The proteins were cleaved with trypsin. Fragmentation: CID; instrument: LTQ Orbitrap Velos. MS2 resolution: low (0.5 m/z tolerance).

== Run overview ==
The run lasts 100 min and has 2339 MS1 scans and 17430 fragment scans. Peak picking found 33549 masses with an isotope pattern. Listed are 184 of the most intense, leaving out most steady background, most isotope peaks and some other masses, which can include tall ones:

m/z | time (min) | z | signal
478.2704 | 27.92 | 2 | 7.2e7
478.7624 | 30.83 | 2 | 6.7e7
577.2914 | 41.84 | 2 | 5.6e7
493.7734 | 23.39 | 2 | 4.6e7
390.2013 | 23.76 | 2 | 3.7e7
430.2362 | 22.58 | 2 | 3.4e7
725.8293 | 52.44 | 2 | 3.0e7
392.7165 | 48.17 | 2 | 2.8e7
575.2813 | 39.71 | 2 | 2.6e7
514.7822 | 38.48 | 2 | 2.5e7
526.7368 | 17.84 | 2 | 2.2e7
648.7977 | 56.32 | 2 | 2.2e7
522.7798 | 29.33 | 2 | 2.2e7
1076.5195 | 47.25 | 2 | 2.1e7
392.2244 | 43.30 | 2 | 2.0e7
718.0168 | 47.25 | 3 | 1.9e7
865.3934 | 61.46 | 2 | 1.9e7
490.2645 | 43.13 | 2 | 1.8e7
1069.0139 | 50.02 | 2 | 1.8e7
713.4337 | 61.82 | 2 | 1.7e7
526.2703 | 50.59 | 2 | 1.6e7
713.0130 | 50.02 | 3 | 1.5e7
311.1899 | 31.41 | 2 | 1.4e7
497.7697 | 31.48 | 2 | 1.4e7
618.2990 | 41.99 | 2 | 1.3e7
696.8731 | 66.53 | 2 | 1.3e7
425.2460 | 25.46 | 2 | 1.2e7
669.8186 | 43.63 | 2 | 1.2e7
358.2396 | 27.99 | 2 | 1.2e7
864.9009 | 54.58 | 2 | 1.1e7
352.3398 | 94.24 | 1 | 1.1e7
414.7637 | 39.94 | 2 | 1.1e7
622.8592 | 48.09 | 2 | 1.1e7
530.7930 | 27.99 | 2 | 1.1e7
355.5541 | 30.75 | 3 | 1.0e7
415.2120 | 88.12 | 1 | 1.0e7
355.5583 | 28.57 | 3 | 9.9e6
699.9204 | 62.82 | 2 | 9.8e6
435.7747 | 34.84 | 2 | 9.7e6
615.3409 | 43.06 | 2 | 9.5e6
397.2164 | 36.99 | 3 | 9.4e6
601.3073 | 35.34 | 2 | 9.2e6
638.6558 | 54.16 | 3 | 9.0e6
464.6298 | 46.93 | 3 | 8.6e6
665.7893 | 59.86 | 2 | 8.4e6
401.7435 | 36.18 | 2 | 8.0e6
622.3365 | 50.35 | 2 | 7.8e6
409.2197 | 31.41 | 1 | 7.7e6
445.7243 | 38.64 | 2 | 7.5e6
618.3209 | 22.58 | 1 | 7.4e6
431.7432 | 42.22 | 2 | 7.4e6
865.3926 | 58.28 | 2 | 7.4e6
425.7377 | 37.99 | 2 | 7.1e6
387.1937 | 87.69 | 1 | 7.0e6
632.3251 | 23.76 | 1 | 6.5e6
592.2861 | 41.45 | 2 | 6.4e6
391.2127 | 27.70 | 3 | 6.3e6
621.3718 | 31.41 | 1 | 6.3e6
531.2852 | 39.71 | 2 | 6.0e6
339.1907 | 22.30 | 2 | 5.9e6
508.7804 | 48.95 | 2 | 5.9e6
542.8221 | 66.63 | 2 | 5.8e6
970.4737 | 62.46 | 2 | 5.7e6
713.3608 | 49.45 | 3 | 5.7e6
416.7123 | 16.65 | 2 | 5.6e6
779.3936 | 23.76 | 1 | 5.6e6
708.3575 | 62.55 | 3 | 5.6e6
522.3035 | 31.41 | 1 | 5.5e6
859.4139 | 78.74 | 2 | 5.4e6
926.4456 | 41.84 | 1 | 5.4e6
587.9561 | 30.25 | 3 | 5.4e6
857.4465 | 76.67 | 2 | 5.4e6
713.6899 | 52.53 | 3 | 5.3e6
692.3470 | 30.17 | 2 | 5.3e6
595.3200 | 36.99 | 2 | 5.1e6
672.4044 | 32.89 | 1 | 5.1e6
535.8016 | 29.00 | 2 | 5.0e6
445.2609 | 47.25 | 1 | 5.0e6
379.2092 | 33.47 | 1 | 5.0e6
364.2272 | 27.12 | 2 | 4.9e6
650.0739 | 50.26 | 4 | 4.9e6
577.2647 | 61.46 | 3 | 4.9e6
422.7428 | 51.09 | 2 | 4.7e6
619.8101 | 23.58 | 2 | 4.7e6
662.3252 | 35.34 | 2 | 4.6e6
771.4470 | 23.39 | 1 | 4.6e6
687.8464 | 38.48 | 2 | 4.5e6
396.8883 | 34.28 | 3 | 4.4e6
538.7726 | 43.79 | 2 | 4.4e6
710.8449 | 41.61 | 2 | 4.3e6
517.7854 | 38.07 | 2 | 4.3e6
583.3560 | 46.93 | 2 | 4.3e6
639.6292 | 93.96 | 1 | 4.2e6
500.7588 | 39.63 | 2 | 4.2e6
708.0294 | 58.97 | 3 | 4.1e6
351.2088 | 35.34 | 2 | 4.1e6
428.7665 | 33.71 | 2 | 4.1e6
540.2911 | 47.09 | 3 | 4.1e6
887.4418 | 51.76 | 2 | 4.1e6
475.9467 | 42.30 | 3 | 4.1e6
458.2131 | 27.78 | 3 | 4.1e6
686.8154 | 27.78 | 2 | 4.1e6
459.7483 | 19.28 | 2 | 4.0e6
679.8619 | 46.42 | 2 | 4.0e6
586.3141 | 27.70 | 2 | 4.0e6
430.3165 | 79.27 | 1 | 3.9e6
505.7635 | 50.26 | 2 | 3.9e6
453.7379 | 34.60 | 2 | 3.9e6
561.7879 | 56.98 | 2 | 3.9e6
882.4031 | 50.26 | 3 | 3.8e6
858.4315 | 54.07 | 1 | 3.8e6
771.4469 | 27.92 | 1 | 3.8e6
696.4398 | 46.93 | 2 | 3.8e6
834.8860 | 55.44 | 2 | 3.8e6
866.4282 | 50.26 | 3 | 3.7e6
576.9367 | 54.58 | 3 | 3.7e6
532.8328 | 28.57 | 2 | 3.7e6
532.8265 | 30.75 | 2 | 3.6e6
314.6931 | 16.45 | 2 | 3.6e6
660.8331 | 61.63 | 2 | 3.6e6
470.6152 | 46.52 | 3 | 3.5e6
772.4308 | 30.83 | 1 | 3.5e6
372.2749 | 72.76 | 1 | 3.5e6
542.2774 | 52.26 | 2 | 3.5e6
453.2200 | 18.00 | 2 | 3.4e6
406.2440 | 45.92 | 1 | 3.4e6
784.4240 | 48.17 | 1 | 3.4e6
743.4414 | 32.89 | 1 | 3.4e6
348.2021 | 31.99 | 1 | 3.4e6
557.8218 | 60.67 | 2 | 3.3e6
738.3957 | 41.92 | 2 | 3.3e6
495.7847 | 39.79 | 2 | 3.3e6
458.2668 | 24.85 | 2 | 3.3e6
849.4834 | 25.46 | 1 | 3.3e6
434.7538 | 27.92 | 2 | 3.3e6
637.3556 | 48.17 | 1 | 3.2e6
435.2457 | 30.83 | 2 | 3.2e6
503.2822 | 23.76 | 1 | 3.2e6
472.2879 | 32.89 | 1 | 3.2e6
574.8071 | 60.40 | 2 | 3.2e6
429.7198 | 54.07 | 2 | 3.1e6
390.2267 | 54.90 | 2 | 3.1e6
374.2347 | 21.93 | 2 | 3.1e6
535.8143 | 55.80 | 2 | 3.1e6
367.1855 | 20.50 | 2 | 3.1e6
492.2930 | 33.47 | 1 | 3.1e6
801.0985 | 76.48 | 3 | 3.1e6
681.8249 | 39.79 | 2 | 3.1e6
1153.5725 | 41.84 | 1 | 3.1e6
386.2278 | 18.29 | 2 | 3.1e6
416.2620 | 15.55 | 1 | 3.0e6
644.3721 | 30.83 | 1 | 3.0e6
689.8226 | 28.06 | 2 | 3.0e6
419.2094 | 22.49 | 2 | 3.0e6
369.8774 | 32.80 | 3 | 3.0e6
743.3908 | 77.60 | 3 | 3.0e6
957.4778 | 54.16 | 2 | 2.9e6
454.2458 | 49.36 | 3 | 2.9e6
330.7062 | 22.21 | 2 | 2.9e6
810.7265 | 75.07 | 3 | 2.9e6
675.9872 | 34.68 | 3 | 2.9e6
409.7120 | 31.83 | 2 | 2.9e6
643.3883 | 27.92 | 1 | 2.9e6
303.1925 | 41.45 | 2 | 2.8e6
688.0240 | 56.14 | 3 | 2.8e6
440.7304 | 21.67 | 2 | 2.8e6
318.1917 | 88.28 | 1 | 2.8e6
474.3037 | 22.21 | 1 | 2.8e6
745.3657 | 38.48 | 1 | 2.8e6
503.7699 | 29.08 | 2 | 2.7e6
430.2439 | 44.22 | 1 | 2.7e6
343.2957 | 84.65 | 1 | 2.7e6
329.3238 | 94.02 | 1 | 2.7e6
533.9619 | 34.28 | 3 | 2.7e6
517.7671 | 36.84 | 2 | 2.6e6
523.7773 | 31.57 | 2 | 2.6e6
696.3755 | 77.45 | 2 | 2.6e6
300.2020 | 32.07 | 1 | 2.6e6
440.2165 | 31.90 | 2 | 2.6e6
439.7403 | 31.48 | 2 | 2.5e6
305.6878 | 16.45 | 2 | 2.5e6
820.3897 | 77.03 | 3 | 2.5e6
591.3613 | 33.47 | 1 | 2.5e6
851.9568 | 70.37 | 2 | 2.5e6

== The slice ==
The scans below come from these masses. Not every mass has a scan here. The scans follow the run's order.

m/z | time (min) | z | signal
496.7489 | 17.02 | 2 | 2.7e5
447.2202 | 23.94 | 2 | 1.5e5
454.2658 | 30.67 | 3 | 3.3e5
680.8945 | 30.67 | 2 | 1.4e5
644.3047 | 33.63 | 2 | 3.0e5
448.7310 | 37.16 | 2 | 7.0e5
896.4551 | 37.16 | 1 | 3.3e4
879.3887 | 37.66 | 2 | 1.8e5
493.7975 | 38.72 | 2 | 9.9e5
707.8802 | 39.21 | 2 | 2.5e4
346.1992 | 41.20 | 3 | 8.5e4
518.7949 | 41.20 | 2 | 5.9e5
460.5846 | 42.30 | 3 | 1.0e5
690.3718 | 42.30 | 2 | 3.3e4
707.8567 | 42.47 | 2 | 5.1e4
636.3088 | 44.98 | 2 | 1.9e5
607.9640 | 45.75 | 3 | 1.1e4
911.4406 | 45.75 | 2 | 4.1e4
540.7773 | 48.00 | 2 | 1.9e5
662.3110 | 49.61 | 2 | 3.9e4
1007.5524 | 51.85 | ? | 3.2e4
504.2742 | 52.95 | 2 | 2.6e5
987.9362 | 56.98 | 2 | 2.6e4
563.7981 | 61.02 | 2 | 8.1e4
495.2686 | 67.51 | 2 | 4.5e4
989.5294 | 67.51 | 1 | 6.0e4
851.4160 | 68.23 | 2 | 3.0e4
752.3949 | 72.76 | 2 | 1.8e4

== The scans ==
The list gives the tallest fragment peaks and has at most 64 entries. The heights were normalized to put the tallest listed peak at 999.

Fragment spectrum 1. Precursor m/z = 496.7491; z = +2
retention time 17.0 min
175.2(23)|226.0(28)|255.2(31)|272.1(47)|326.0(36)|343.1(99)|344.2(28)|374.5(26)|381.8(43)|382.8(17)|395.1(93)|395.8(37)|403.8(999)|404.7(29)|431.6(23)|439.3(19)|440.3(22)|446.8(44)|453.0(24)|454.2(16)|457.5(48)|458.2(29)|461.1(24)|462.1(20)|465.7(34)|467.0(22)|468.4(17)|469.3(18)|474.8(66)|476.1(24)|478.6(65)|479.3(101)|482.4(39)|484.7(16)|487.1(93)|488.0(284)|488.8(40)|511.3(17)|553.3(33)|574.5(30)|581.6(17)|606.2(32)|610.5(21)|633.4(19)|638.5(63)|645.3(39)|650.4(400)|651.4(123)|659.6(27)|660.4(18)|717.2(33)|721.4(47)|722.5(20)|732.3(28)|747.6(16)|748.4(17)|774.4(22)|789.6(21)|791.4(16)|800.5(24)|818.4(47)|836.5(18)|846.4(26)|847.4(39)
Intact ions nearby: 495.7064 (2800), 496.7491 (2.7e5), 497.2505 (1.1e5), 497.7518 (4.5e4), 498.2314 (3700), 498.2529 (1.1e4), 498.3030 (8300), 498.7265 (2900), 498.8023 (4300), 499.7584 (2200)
Best match: no confident match

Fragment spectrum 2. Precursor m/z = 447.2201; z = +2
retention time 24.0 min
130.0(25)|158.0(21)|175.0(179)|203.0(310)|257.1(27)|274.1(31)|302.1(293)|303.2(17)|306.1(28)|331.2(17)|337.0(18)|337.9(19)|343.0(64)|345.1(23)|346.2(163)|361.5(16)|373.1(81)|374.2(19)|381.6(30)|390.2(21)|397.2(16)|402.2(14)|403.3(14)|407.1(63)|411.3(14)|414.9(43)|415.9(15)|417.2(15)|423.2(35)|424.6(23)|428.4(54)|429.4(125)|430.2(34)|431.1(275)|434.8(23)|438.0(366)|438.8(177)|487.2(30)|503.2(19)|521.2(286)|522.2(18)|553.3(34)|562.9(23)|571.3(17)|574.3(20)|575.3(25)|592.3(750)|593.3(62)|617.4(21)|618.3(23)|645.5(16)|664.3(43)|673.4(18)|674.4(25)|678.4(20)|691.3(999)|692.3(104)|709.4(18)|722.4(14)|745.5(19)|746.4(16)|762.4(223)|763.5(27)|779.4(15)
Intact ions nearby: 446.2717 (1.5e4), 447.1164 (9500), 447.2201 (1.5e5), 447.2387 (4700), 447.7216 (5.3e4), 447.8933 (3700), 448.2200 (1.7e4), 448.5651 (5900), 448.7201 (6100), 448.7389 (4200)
Best match: MAVANTMR 0.99
Interpreted peaks: y(1)-NH3 at 158.0, y(1) or a(2) at 175.0, b(2) at 203.0, a(3) at 274.1, b(3) at 302.1, y(2) at 306.1, a(4) at 345.1, y(6)++ at 346.2, b(4) at 373.1, b(4) 13C at 374.2, y(7)++ at 381.6, y(3) at 407.1, parent-H2O++ at 438.0, b(5) at 487.2, y(4) at 521.2, y(4) 13C at 522.2, y(5) at 592.3, y(5) 13C at 593.3, y(6)-NH3 at 674.4, y(6) at 691.3, y(6) 13C at 692.3, y(7) at 762.4, y(7) 13C at 763.5

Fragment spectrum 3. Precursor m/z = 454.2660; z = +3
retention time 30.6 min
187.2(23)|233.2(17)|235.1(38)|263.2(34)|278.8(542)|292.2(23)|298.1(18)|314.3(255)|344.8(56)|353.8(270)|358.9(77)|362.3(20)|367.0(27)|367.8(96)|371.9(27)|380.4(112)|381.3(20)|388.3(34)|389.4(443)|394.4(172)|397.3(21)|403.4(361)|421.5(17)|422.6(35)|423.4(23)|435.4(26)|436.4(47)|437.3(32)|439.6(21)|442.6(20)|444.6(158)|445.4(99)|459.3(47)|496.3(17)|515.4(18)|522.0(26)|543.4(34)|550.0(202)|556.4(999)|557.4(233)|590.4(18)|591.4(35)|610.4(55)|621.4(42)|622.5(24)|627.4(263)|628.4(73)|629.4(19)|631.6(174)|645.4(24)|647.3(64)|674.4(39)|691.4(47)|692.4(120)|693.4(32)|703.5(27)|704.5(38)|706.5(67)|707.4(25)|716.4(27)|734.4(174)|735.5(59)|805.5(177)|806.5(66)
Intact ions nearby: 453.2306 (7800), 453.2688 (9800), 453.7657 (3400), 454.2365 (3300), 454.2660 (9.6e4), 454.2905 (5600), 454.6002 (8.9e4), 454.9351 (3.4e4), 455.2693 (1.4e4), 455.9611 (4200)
Best match: VYKETIAPALQK 0.99
Interpreted peaks: a(2) at 235.1, b(2) at 263.2, y(5)++ at 278.8, y(6)++ at 314.3, b(6)++ at 367.8, y(3) at 388.3, b(7)-H2O++ at 394.4, b(7)++ at 403.4, y(4) at 459.3, y(10)++ at 550.0, y(5) at 556.4, y(5) 13C at 557.4, b(5) at 621.4, y(6) at 627.4, y(6) 13C at 628.4, y(11)++ at 631.6, b(6) at 734.4, b(6) 13C at 735.5, b(7) at 805.5, b(7) 13C at 806.5

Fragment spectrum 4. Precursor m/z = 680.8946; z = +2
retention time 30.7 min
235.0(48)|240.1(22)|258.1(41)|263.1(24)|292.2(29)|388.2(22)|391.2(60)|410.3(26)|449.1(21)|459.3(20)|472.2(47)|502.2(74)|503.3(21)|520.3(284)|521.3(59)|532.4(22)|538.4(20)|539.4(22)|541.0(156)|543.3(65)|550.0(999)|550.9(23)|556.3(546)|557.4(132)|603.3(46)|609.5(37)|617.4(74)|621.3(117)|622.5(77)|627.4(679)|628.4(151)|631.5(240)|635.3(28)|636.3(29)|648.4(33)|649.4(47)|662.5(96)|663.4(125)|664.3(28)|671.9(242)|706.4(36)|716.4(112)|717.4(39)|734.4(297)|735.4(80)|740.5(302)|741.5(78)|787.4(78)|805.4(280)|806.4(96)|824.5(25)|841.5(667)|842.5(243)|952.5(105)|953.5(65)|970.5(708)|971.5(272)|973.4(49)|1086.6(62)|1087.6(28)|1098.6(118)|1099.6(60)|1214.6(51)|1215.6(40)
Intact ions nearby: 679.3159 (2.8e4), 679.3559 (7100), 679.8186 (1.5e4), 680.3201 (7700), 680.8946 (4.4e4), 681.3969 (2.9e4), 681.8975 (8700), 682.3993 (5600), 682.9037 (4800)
The same neutral mass as scan 3, in a different charge state and at about the same time. Recurring here: scan 3's b(6), b(7), y(3), y(4), y(5), y(6), y(10)++ and y(11)++.
Best match: VYKETIAPALQK 0.99
Interpreted peaks: y(2)-NH3 at 258.1, b(2) at 263.1, y(3) at 388.2, b(3) at 391.2, y(4) at 459.3, b(4)-H2O at 502.2, b(4) at 520.3, b(4) 13C at 521.3, y(5)-H2O at 538.4, y(5)-NH3 at 539.4, y(10)-H2O++ at 541.0, y(10)++ at 550.0, y(5) at 556.3, y(5) 13C at 557.4, b(5)-H2O at 603.3, b(5) at 621.3, y(6) at 627.4, y(6) 13C at 628.4, y(11)++ at 631.5, parent-H2O++ at 671.9, a(6) at 706.4, b(6)-H2O at 716.4, b(6) at 734.4, b(6) 13C at 735.4, y(7) at 740.5, y(7) 13C at 741.5, b(7)-H2O at 787.4, b(7) at 805.4, b(7) 13C at 806.4, y(8)-NH3 at 824.5, y(8) at 841.5, y(8) 13C at 842.5, y(9)-H2O at 952.5, y(9) at 970.5, y(9) 13C at 971.5, b(9) at 973.4, b(10) at 1086.6, b(10) 13C at 1087.6, y(10) at 1098.6, y(10) 13C at 1099.6, b(11) at 1214.6, b(11) 13C at 1215.6

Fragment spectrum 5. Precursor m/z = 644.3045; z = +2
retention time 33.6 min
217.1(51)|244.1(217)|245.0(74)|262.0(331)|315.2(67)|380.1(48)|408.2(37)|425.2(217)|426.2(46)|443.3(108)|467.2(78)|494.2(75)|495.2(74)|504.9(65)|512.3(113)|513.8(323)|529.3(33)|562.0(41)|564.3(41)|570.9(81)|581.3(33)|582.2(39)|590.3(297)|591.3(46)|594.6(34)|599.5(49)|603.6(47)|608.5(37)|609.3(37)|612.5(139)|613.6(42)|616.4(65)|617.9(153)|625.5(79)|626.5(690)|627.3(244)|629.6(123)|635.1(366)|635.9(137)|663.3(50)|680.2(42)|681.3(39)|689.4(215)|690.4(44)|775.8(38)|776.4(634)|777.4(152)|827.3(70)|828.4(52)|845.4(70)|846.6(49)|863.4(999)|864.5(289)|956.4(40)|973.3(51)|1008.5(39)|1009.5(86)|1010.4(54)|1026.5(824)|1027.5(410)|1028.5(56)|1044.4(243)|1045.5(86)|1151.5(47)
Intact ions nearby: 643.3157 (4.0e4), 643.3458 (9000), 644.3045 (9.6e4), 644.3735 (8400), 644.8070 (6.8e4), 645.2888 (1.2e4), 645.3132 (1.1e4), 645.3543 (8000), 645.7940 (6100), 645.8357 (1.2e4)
Best match: FNYSSVM[Oxidation]QAPK 0.99
Interpreted peaks: b(2)-H2O or y(2) at 244.1, b(2) at 262.0, y(3) at 315.2, b(3)-NH3 at 408.2, b(3) at 425.2, y(4) at 443.3, b(4)-H2O at 494.2, b(4) at 512.3, y(9)++ at 513.8, y(10)++ at 570.9, b(5)-H2O at 581.3, b(5)-NH3 at 582.2, y(5) at 590.3, y(5) 13C at 591.3, parent-H2O++ at 635.1, y(6) at 689.4, y(6) 13C at 690.4, y(7) at 776.4, y(7) 13C at 777.4, b(7)-H2O at 827.3, y(8) at 863.4, y(8) 13C at 864.5, b(8)-NH3 at 956.4, b(8) at 973.3, y(9)-H2O at 1008.5, y(9)-NH3 at 1009.5, y(9)-NH3 13C at 1010.4, y(9) at 1026.5, y(9) 13C at 1027.5, b(9) at 1044.4, b(9) 13C at 1045.5

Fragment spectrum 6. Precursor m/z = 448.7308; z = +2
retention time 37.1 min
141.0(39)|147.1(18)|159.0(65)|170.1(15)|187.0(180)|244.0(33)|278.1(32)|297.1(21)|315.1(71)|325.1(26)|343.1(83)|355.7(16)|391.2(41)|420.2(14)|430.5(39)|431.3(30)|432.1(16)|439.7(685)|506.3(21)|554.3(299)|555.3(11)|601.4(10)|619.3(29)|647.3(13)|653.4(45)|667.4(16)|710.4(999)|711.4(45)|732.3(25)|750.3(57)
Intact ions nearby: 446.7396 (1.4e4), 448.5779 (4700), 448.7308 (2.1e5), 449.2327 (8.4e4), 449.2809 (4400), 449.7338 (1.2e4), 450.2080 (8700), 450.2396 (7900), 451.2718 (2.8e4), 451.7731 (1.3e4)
Best match: GEGVYLMK 0.99
Interpreted peaks: a(2) at 159.0, b(2) at 187.0, b(3) at 244.0, y(2) at 278.1, a(4) at 315.1, b(4)-H2O at 325.1, b(4) at 343.1, y(3) at 391.2, parent-H2O++ at 439.7, b(5) at 506.3, y(4) at 554.3, y(4) 13C at 555.3, b(6) at 619.3, y(5) at 653.4, y(6) at 710.4, y(6) 13C at 711.4, b(7)-H2O at 732.3, b(7) at 750.3

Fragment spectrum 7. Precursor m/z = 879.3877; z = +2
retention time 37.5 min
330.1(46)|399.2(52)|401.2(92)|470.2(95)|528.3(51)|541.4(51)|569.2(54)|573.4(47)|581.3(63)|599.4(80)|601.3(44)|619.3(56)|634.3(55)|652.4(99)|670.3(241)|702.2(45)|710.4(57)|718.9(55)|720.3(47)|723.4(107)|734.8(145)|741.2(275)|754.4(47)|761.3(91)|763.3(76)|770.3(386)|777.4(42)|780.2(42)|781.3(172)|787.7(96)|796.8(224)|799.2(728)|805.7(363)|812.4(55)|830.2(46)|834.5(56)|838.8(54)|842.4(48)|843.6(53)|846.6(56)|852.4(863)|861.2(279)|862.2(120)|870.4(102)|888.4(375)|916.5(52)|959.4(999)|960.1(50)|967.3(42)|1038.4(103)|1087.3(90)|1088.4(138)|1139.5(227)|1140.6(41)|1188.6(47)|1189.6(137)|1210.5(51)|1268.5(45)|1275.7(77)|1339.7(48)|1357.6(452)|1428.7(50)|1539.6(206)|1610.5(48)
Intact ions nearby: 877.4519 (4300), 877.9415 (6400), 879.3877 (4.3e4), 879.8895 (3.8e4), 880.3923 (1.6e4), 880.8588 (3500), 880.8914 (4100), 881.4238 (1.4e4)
Best match: AEEAPATEAPATEEAAAE 0.99
Interpreted peaks: b(3) at 330.1, b(4) at 401.2, a(5) at 470.2, a(6) at 541.4, b(6) at 569.2, y(6)-H2O at 601.3, y(6) at 619.3, b(7) at 670.3, y(7)-H2O at 702.2, y(7) at 720.3, b(8)-H2O at 781.3, b(8) at 799.2, a(9) at 842.4, b(9)-H2O at 852.4, y(9) at 888.4, y(10) at 959.4, b(10) at 967.3, b(11) at 1038.4, y(11) at 1088.4, b(12) at 1139.5, b(12) 13C at 1140.6, y(12) at 1189.6, b(13) at 1268.5, y(14)-H2O at 1339.7, y(14) at 1357.6, y(15) at 1428.7, b(16) at 1539.6

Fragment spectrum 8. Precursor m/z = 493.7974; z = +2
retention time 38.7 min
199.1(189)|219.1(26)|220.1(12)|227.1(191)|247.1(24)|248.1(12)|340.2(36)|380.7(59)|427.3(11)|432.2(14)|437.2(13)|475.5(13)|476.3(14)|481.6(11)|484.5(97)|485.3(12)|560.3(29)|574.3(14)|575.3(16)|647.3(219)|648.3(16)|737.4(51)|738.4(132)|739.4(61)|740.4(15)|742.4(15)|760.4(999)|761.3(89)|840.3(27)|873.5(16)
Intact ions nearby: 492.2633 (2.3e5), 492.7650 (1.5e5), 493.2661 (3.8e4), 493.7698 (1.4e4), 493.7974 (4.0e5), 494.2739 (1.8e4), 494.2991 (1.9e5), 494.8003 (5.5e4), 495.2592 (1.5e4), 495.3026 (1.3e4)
Best match: LILSQDAVK 0.99
Interpreted peaks: a(2) at 199.1, b(2) at 227.1, b(3) at 340.2, y(7)++ at 380.7, parent-H2O++ at 484.5, y(5) at 560.3, y(6) at 647.3, y(6) 13C at 648.3, y(7) at 760.4, y(7) 13C at 761.3, b(8) at 840.3

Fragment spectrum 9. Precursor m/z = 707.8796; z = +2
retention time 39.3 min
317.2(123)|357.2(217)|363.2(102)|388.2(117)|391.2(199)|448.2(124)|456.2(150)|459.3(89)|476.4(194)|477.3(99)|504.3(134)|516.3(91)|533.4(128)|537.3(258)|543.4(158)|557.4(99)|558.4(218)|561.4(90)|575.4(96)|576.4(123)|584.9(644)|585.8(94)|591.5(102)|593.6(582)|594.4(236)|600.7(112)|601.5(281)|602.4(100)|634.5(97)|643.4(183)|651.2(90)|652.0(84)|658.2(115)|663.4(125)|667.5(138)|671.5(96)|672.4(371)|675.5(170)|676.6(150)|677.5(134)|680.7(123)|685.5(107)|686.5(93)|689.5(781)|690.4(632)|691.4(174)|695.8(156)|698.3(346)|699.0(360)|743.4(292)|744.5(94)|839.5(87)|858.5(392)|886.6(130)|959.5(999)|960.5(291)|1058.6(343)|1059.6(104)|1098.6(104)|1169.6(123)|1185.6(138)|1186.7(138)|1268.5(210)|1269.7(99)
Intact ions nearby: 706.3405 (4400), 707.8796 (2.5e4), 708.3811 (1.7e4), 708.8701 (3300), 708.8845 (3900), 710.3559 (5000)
Best match: VEQVTDANGLAAVK 0.99
Interpreted peaks: y(3) at 317.2, b(3) at 357.2, y(4) at 388.2, b(4) at 456.2, b(5) at 557.4, y(6) at 558.4, y(12)-H2O++ at 584.9, y(12)++ at 593.6, y(7) at 672.4, parent-H2O++ at 699.0, y(8) at 743.4, y(8) 13C at 744.5, y(9) at 858.5, y(10) at 959.5, y(10) 13C at 960.5, y(11) at 1058.6, y(11) 13C at 1059.6, b(11) at 1098.6, b(12) at 1169.6, y(12) at 1186.7

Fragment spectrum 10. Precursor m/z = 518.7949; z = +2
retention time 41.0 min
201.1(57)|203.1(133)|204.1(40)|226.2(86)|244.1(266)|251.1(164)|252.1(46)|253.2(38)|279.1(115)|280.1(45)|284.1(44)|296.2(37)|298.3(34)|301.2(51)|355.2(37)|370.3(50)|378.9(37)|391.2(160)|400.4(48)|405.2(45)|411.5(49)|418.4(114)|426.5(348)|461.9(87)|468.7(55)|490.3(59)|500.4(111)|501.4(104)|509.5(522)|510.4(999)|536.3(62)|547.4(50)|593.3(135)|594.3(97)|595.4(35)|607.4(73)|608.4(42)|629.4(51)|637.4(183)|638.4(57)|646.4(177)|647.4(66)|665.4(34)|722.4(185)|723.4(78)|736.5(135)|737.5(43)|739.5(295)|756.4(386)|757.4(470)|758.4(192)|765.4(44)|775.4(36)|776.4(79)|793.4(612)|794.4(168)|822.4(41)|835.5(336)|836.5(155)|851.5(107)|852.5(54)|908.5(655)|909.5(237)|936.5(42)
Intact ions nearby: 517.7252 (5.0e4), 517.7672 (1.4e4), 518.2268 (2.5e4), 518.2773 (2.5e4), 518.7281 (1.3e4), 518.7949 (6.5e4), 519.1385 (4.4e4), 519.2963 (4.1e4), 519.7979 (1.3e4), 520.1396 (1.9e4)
Best match: KGDVFVFPK 0.99
Interpreted peaks: y(2)-H2O at 226.2, y(2) at 244.1, b(3)-NH3 at 284.1, b(3) at 301.2, y(3) at 391.2, b(4) at 400.4, y(7)++ at 426.5, y(4) at 490.3, parent-H2O++ at 509.5, b(5) at 547.4, b(6)-NH3 at 629.4, y(5) at 637.4, y(5) 13C at 638.4, b(6) at 646.4, b(6) 13C at 647.4, y(6) at 736.5, y(6) 13C at 737.5, a(7) at 765.4, b(7)-H2O at 775.4, b(7)-NH3 at 776.4, b(7) at 793.4, b(7) 13C at 794.4, y(7) at 851.5, y(7) 13C at 852.5, y(8) at 908.5, y(8) 13C at 909.5

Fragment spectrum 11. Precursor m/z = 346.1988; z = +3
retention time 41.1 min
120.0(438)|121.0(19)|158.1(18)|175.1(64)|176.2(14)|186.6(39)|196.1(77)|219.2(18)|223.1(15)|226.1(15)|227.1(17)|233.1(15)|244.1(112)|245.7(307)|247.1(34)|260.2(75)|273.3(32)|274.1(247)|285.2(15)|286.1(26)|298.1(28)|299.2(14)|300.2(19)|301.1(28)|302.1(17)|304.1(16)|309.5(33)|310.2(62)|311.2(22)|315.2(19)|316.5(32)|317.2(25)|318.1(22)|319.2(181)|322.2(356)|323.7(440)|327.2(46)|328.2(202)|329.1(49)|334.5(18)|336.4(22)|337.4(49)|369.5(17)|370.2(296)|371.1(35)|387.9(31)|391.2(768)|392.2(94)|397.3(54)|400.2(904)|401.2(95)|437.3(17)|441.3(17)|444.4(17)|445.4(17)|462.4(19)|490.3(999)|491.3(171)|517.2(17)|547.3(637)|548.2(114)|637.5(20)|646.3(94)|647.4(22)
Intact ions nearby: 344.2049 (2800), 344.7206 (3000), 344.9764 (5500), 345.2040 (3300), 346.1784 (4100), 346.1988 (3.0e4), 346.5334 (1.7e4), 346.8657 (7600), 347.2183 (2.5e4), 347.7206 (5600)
The same neutral mass as scan 10, at another charge and at about the same time. Shared peaks include scan 10's b(3), b(4), b(5), b(6), y(2), y(3) and y(4).
Best match: KGDVFVFPK 0.99
Interpreted peaks: immonium F at 120.0, y(3)++ at 196.1, y(2) at 244.1, y(4)++ at 245.7, b(5)++ at 274.1, b(3) at 301.1, y(5)++ at 319.2, b(6)++ at 323.7, y(3) at 391.2, y(3) 13C at 392.2, b(7)++ at 397.3, b(4) at 400.2, b(4) 13C at 401.2, y(4) at 490.3, y(4) 13C at 491.3, b(5) at 547.3, b(5) 13C at 548.2, b(6) at 646.3, b(6) 13C at 647.4

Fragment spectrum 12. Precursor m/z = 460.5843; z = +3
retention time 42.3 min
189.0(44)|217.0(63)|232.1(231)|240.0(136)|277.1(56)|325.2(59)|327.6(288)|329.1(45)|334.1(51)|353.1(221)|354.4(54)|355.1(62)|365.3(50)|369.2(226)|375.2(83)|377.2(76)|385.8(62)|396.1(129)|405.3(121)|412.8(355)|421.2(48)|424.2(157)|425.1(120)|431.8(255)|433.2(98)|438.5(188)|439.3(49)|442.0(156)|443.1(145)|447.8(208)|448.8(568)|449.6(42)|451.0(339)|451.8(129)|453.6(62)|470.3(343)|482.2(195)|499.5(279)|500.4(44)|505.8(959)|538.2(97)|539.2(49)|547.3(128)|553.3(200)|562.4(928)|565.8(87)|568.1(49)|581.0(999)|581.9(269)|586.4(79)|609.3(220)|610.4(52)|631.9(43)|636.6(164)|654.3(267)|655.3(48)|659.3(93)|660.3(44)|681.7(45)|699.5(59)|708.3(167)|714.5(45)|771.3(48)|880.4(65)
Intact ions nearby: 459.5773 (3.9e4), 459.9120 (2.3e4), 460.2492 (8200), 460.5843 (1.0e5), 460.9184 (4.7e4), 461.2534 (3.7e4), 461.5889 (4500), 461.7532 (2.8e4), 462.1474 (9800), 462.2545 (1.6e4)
Best match: QQLADAVTALHGR 0.99
Interpreted peaks: y(2) at 232.1, b(2)-NH3 at 240.0, y(5)++ at 277.1, y(6)++ at 327.6, y(3) at 369.2, y(11)+++ at 375.2, y(7)++ at 377.2, b(8)-H2O++ at 405.3, y(8)++ at 412.8, b(4)-NH3 at 424.2, y(9)++ at 470.3, y(4) at 482.2, y(10)++ at 505.8, b(5)-H2O at 538.2, y(5) at 553.3, y(11)++ at 562.4, b(11)-H2O++ at 565.8, b(6)-H2O at 609.3, b(6)-H2O 13C at 610.4, y(6) at 654.3, y(6) 13C at 655.3, b(7)-H2O at 708.3, b(9)-H2O at 880.4

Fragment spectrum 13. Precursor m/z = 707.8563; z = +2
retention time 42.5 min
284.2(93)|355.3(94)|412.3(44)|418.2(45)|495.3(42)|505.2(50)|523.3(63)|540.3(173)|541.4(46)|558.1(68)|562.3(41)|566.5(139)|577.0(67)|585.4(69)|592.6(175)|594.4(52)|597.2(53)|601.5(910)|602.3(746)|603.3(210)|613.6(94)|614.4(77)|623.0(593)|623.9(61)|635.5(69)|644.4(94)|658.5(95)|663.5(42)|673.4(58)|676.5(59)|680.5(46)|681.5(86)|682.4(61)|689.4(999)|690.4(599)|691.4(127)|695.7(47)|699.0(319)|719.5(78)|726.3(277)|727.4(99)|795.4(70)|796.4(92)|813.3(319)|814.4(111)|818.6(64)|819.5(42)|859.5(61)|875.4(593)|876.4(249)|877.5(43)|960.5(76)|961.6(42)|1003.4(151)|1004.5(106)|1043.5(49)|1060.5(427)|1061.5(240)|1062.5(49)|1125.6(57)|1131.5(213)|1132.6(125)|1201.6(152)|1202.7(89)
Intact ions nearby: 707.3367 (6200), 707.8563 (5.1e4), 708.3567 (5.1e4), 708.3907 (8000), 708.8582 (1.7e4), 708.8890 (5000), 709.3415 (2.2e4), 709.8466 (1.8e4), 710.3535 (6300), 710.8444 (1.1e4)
Best match: AVIAGQWSPSGADR 0.99
Interpreted peaks: b(3) at 284.2, b(4) at 355.3, b(5) at 412.3, y(4) at 418.2, y(5) at 505.2, b(6)-NH3 at 523.3, b(6) at 540.3, b(6) 13C at 541.4, y(11)++ at 566.5, y(6) at 602.3, y(6) 13C at 603.3, y(12)++ at 623.0, y(7) at 689.4, parent-H2O++ at 699.0, b(7) at 726.3, b(7) 13C at 727.4, b(8)-H2O at 795.4, b(8)-NH3 at 796.4, b(8) at 813.3, b(8) 13C at 814.4, y(8) at 875.4, y(8) 13C at 876.4, y(9) at 1003.4, y(9) 13C at 1004.5, y(10)-NH3 at 1043.5, y(10) at 1060.5, y(10) 13C at 1061.5, b(12) at 1125.6, y(11) at 1131.5, y(11) 13C at 1132.6

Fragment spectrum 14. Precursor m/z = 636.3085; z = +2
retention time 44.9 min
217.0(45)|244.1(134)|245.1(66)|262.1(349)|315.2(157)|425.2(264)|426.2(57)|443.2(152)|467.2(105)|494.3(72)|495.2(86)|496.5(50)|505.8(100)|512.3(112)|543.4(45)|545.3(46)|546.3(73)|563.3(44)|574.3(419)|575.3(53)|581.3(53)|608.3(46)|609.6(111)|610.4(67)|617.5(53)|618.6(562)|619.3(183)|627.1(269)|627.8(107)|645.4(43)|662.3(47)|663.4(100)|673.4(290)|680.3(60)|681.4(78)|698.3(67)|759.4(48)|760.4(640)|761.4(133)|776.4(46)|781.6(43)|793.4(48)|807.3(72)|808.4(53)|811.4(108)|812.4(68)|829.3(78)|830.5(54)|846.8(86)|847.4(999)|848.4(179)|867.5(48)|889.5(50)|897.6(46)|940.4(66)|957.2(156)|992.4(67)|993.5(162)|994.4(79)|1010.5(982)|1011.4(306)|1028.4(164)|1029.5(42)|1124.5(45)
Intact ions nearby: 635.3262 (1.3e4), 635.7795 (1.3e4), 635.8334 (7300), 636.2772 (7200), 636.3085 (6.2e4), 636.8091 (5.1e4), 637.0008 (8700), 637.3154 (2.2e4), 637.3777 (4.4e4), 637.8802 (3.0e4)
Against scan 5, this peptide measures about 15.99 Da lighter. The peaks in common include that scan's b(2), b(3), b(4), y(3) and y(4). Moved by the same mass: that scan's b(9) to 1028.4, y(5) to 574.3, y(6) to 673.4, y(7) to 760.4, y(8) to 847.4.
Best match: FNYSSVMQAPK 0.99
Interpreted peaks: y(2) at 244.1, b(2) at 262.1, y(3) at 315.2, b(3) at 425.2, y(4) at 443.2, b(4)-H2O at 494.3, b(4)-NH3 at 495.2, y(9)++ at 505.8, b(4) at 512.3, y(5) at 574.3, y(5) 13C at 575.3, b(5)-H2O at 581.3, parent-H2O++ at 627.1, y(6) at 673.4, b(6)-H2O at 680.3, b(6)-NH3 at 681.4, b(6) at 698.3, y(7) at 760.4, y(7) 13C at 761.4, b(7)-H2O at 811.4, b(7) at 829.3, y(8) at 847.4, y(8) 13C at 848.4, b(8)-NH3 at 940.4, y(9)-H2O at 992.4, y(9)-NH3 at 993.5, y(9)-NH3 13C at 994.4, y(9) at 1010.5, y(9) 13C at 1011.4, b(9) at 1028.4, b(9) 13C at 1029.5, y(10) at 1124.5

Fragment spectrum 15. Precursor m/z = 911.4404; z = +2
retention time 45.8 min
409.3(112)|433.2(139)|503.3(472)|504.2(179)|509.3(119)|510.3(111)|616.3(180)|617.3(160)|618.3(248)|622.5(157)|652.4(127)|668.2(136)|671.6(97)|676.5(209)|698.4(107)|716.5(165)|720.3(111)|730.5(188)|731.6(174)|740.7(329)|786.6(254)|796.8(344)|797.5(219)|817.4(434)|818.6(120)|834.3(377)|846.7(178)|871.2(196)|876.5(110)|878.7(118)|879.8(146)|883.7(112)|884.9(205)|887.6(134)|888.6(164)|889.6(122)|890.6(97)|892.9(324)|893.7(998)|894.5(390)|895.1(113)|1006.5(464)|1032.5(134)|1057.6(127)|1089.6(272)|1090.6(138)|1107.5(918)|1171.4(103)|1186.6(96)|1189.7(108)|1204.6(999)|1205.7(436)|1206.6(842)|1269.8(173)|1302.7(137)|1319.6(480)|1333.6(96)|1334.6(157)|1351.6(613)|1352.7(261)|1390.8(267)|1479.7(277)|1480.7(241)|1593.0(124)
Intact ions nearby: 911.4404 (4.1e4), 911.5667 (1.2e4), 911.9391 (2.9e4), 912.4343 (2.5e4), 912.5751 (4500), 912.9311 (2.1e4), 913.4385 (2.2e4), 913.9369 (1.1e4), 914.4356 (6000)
Best match: TQIQFN[Deamidated]GNTSNLGSSPR 0.98
Interpreted peaks: y(8)++ at 409.3, y(5) at 503.3, y(5) 13C at 504.2, y(6) at 616.3, b(5) at 618.3, y(13)++ at 676.5, y(7) at 730.5, y(14)++ at 740.7, y(15)++ at 796.8, y(8) at 817.4, y(10) at 1032.5, y(11) at 1089.6, y(11) 13C at 1090.6, y(12)-H2O at 1186.6, y(12) at 1204.6, y(12) 13C at 1205.7, b(11) at 1206.6, b(12) at 1319.6, y(13)-H2O at 1333.6, y(13)-NH3 at 1334.6, y(13) at 1351.6, y(13) 13C at 1352.7, y(14) at 1479.7, y(14) 13C at 1480.7

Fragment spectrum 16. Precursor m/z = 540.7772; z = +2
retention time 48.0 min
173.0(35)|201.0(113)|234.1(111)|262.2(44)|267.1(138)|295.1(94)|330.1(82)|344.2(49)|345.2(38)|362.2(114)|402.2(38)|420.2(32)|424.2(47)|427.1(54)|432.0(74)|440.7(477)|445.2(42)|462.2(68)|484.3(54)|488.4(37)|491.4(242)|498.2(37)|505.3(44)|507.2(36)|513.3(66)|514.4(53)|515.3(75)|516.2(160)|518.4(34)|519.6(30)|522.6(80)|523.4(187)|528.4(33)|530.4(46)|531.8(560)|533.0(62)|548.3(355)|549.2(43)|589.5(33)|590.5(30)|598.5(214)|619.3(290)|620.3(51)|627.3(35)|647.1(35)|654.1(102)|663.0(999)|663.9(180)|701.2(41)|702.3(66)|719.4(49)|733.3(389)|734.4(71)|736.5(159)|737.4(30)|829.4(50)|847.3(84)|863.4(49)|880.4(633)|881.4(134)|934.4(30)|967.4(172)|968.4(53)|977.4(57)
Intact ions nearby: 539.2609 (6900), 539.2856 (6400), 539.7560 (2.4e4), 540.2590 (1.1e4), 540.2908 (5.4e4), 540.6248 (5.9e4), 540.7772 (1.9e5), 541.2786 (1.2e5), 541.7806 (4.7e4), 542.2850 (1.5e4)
Best match: LSFNAWQSK 0.99
Interpreted peaks: a(2) at 173.0, b(2) at 201.0, y(2) at 234.1, b(3)-H2O at 330.1, y(3)-H2O at 344.2, y(3) at 362.2, y(7)++ at 440.7, b(4)-NH3 at 445.2, b(4) at 462.2, a(5) at 505.3, b(5)-H2O at 515.3, b(5)-NH3 at 516.2, parent-H2O++ at 531.8, y(4) at 548.3, y(4) 13C at 549.2, y(5) at 619.3, y(5) 13C at 620.3, b(6)-NH3 at 702.3, b(6) at 719.4, y(6) at 733.3, y(6) 13C at 734.4, b(7)-H2O at 829.4, b(7) at 847.3, y(7)-NH3 at 863.4, y(7) at 880.4, y(7) 13C at 881.4, b(8) at 934.4, y(8) at 967.4, y(8) 13C at 968.4

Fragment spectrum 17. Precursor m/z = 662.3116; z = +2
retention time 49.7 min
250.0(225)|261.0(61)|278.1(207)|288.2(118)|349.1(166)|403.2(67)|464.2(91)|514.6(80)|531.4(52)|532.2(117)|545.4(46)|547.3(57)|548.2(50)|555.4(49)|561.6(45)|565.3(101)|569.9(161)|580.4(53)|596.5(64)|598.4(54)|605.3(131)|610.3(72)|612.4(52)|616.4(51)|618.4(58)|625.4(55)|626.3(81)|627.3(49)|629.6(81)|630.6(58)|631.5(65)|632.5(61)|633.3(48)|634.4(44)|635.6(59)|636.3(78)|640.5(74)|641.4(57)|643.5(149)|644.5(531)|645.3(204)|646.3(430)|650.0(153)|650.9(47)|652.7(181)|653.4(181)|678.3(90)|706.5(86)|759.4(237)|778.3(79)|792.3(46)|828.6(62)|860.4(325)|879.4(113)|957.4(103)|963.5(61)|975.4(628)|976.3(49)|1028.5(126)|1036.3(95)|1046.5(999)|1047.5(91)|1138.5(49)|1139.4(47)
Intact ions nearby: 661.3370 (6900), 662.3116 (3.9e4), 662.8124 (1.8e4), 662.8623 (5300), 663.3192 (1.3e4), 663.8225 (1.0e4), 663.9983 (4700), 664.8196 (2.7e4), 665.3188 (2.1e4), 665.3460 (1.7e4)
Best match: NYADTLNEDLR 0.99
Interpreted peaks: a(2) at 250.0, b(2)-NH3 at 261.0, b(2) at 278.1, y(2) at 288.2, b(3) at 349.1, y(3) at 403.2, b(4) at 464.2, y(4) at 532.2, b(5)-H2O at 547.3, b(5) at 565.3, y(10)++ at 605.3, y(5) at 646.3, parent-H2O++ at 653.4, b(6) at 678.3, y(6) at 759.4, b(7) at 792.3, y(7) at 860.4, y(8)-H2O at 957.4, y(8) at 975.4, y(8) 13C at 976.3, y(9)-H2O at 1028.5, b(9) at 1036.3, y(9) at 1046.5, y(9) 13C at 1047.5

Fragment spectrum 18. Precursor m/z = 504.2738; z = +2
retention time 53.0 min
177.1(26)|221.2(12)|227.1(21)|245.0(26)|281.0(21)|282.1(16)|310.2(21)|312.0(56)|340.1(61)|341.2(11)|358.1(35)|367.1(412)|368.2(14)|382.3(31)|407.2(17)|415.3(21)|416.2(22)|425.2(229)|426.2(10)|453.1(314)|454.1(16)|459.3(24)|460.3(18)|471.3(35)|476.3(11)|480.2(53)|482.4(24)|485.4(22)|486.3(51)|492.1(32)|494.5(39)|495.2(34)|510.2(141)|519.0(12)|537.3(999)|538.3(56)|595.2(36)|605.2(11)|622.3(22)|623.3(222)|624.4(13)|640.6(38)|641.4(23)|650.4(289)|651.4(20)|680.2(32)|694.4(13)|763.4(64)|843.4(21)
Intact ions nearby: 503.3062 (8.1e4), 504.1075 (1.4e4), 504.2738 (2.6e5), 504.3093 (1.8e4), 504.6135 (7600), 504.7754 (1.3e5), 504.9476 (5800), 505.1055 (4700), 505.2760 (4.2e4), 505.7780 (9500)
Best match: Q[Deamidated]DIIGLGYK 0.99
Interpreted peaks: b(2)-H2O at 227.1, b(2) at 245.0, y(2) at 310.2, b(3)-H2O at 340.1, b(3) at 358.1, y(3) at 367.1, y(3) 13C at 368.2, y(7)++ at 382.3, b(4)-H2O at 453.1, b(4) at 471.3, y(4) at 480.2, parent-H2O++ at 495.2, b(5)-H2O at 510.2, y(5) at 537.3, y(5) 13C at 538.3, b(6)-H2O at 623.3, y(6) at 650.4, y(6) 13C at 651.4, b(7)-H2O at 680.2, y(7) at 763.4, b(8)-H2O at 843.4

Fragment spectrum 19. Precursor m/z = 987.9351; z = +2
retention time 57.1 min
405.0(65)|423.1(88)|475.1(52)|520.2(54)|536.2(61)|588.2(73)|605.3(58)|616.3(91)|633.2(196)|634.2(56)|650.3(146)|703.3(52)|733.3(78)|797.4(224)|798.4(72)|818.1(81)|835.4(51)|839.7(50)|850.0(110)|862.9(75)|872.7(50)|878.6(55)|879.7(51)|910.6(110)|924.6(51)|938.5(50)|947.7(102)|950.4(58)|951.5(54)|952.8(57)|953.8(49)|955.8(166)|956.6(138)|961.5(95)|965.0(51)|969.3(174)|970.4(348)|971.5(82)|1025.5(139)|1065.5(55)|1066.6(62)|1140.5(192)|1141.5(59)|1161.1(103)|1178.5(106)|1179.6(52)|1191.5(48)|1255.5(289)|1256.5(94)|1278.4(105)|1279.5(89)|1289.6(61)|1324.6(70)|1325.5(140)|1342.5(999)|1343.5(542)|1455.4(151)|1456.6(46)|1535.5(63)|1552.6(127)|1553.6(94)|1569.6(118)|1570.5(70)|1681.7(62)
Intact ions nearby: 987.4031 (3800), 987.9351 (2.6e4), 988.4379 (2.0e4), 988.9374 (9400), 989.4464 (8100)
Best match: YIENISDDDIM[Oxidation]NLEM[Oxidation]K 0.99
Interpreted peaks: y(3) at 423.1, b(4) at 520.2, y(4) at 536.2, a(5) at 605.3, b(5)-NH3 at 616.3, b(5) at 633.2, b(5) 13C at 634.2, y(5) at 650.3, b(6)-NH3 at 703.3, y(6) at 797.4, y(6) 13C at 798.4, b(7) at 835.4, y(14)++ at 850.0, y(7) at 910.6, b(8) at 950.4, y(8) at 1025.5, b(9) at 1065.5, y(9) at 1140.5, y(9) 13C at 1141.5, b(10) at 1178.5, b(10) 13C at 1179.6, y(10) at 1255.5, y(10) 13C at 1256.5, y(11)-H2O at 1324.6, b(11) at 1325.5, y(11) at 1342.5, y(11) 13C at 1343.5, b(13) at 1552.6, b(13) 13C at 1553.6, y(13) at 1569.6, y(13) 13C at 1570.5

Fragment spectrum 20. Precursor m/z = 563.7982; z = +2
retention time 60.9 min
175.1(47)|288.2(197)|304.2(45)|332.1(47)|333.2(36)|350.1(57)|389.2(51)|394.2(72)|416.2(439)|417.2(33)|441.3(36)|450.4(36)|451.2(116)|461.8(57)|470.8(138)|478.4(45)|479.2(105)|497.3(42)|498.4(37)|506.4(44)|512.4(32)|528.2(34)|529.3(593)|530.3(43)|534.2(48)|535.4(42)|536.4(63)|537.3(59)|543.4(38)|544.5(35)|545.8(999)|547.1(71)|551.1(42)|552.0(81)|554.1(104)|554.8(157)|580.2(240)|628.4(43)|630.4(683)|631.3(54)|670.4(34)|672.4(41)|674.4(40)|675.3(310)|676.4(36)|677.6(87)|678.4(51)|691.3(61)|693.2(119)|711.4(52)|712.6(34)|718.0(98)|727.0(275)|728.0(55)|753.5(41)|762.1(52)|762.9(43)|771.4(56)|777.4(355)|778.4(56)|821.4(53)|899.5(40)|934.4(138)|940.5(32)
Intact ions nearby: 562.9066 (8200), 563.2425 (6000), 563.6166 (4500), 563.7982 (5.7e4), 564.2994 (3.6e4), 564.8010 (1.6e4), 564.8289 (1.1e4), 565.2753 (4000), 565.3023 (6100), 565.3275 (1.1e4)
Best match: EGYFTLQLR 0.99
Interpreted peaks: y(1) at 175.1, y(2) at 288.2, b(3)-H2O at 332.1, b(3) at 350.1, y(6)++ at 389.2, y(3) at 416.2, y(3) 13C at 417.2, y(7)++ at 470.8, b(4)-H2O at 479.2, b(4) at 497.3, y(4)-NH3 at 512.4, y(4) at 529.3, y(4) 13C at 530.3, parent-H2O++ at 554.8, b(5)-H2O at 580.2, y(5) at 630.4, y(5) 13C at 631.3, b(6)-H2O at 693.2, b(6) at 711.4, y(6) at 777.4, y(6) 13C at 778.4, b(7)-H2O at 821.4, b(8)-H2O at 934.4, y(7) at 940.5

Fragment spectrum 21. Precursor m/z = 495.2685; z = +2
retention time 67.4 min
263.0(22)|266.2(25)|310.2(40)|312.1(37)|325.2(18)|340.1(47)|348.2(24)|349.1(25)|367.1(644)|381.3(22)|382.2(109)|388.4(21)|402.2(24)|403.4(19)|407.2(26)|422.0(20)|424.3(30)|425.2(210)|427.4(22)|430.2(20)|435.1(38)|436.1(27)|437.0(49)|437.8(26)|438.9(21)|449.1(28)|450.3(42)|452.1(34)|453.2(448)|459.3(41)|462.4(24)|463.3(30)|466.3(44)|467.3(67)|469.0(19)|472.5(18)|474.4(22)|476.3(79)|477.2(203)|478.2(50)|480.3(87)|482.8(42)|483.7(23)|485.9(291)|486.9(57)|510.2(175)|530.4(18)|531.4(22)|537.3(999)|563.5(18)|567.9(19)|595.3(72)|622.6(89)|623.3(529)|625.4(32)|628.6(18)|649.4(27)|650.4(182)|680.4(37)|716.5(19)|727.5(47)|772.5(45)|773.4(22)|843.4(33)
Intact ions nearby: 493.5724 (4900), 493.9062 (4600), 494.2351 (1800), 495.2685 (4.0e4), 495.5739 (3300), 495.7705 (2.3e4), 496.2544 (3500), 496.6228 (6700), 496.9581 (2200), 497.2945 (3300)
Compared with scan 18, this peptide measures about 18.01 Da lighter. The peaks in common include scan 18's y(2), y(3), y(4), y(5), y(6) and y(7)++. Shifted by that mass: scan 18's b(3) to 340.1, b(4) to 453.2.
Best match: [Gln->pyro-Glu]-QDIIGLGYK 0.99
Interpreted peaks: y(2) at 310.2, a(3) at 312.1, b(3) at 340.1, y(3)-H2O at 349.1, y(3) at 367.1, y(7)++ at 382.2, a(4) at 425.2, b(4) at 453.2, y(4) at 480.3, b(5) at 510.2, y(5) at 537.3, b(6) at 623.3, y(6) at 650.4, b(7) at 680.4, b(8) at 843.4

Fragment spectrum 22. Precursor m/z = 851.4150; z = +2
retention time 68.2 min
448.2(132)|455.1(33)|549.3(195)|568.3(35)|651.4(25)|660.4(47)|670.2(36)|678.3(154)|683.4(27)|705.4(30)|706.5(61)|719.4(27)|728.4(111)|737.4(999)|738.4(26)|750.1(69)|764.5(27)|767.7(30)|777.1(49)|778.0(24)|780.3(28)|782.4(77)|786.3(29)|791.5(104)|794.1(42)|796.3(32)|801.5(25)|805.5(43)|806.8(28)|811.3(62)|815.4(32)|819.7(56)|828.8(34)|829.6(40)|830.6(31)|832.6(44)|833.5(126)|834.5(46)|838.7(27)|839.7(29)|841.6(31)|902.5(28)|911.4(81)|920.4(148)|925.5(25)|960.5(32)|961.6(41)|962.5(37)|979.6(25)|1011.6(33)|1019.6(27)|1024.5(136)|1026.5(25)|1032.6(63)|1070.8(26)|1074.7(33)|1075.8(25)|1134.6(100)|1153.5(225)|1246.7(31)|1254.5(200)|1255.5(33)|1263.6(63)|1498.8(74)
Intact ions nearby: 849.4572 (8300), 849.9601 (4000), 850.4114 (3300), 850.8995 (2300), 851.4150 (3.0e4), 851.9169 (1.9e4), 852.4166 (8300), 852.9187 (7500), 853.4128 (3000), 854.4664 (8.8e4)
Best match: DLPLEDVEIETPM[Oxidation]GK 0.99
Interpreted peaks: y(4) at 448.2, y(5) at 549.3, b(5) at 568.3, y(6)-H2O at 660.4, y(6) at 678.3, b(6) at 683.4, y(13)-H2O++ at 728.4, y(13)++ at 737.4, b(7) at 782.4, y(7) at 791.5, y(14)++ at 794.1, y(8)-H2O at 902.5, b(8) at 911.4, y(8) at 920.4, y(9) at 1019.6, b(9) at 1024.5, y(10) at 1134.6, b(10) at 1153.5, b(11) at 1254.5, b(11) 13C at 1255.5, y(11) at 1263.6, b(13) at 1498.8

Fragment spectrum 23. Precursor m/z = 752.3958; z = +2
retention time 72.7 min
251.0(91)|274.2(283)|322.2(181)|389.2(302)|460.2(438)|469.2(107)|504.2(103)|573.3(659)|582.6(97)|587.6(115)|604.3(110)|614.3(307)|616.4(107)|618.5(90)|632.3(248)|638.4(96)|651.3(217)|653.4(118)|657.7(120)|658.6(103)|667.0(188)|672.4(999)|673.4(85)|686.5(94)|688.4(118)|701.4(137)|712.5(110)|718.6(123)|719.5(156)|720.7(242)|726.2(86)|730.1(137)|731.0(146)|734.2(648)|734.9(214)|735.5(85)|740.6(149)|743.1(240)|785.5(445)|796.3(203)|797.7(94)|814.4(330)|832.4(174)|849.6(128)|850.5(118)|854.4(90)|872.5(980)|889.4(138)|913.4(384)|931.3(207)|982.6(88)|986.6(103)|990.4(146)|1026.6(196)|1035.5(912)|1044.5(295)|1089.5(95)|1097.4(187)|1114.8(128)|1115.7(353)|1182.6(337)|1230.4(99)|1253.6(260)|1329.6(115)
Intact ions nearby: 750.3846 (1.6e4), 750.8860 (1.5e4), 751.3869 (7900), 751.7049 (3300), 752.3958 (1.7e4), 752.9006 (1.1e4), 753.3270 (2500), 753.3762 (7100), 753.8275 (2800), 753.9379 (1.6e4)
Best match: SYAFYSIVIADVR 0.99
Interpreted peaks: b(2) at 251.0, y(2) at 274.2, b(3) at 322.2, y(3) at 389.2, y(4) at 460.2, b(4) at 469.2, y(5) at 573.3, a(5) at 604.3, b(5)-H2O at 614.3, b(5) at 632.3, y(6) at 672.4, y(6) 13C at 673.4, y(7) at 785.5, b(7)-H2O at 814.4, b(7) at 832.4, y(8)-H2O at 854.4, y(8) at 872.5, b(8)-H2O at 913.4, b(9)-H2O at 1026.6, y(9) at 1035.5, b(9) at 1044.5, b(10)-H2O at 1097.4, b(10) at 1115.7, y(10) at 1182.6, y(11) at 1253.6, b(12) at 1329.6

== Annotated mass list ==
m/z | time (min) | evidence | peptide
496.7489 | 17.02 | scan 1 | unassigned
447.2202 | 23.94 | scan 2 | MAVANTMR
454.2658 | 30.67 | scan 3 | VYKETIAPALQK
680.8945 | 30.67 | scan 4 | VYKETIAPALQK
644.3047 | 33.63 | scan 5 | FNYSSVM[Oxidation]QAPK
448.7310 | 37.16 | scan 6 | GEGVYLMK
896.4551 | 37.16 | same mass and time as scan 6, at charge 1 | GEGVYLMK
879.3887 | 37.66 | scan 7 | AEEAPATEAPATEEAAAE
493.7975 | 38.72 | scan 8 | LILSQDAVK
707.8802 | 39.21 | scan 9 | VEQVTDANGLAAVK
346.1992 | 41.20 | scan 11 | KGDVFVFPK
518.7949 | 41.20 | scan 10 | KGDVFVFPK
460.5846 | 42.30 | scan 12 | QQLADAVTALHGR
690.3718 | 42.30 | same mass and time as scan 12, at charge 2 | QQLADAVTALHGR
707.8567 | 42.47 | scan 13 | AVIAGQWSPSGADR
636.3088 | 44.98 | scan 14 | FNYSSVMQAPK
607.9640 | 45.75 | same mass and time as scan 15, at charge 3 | TQIQFN[Deamidated]GNTSNLGSSPR
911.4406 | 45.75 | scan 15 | TQIQFN[Deamidated]GNTSNLGSSPR
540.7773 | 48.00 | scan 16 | LSFNAWQSK
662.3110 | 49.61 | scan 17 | NYADTLNEDLR
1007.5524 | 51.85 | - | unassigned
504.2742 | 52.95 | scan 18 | Q[Deamidated]DIIGLGYK
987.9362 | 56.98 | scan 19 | YIENISDDDIM[Oxidation]NLEM[Oxidation]K
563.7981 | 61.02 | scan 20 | EGYFTLQLR
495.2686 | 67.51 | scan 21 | [Gln->pyro-Glu]-QDIIGLGYK
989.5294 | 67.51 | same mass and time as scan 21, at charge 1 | [Gln->pyro-Glu]-QDIIGLGYK
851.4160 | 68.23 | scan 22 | DLPLEDVEIETPM[Oxidation]GK
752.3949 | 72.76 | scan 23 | SYAFYSIVIADVR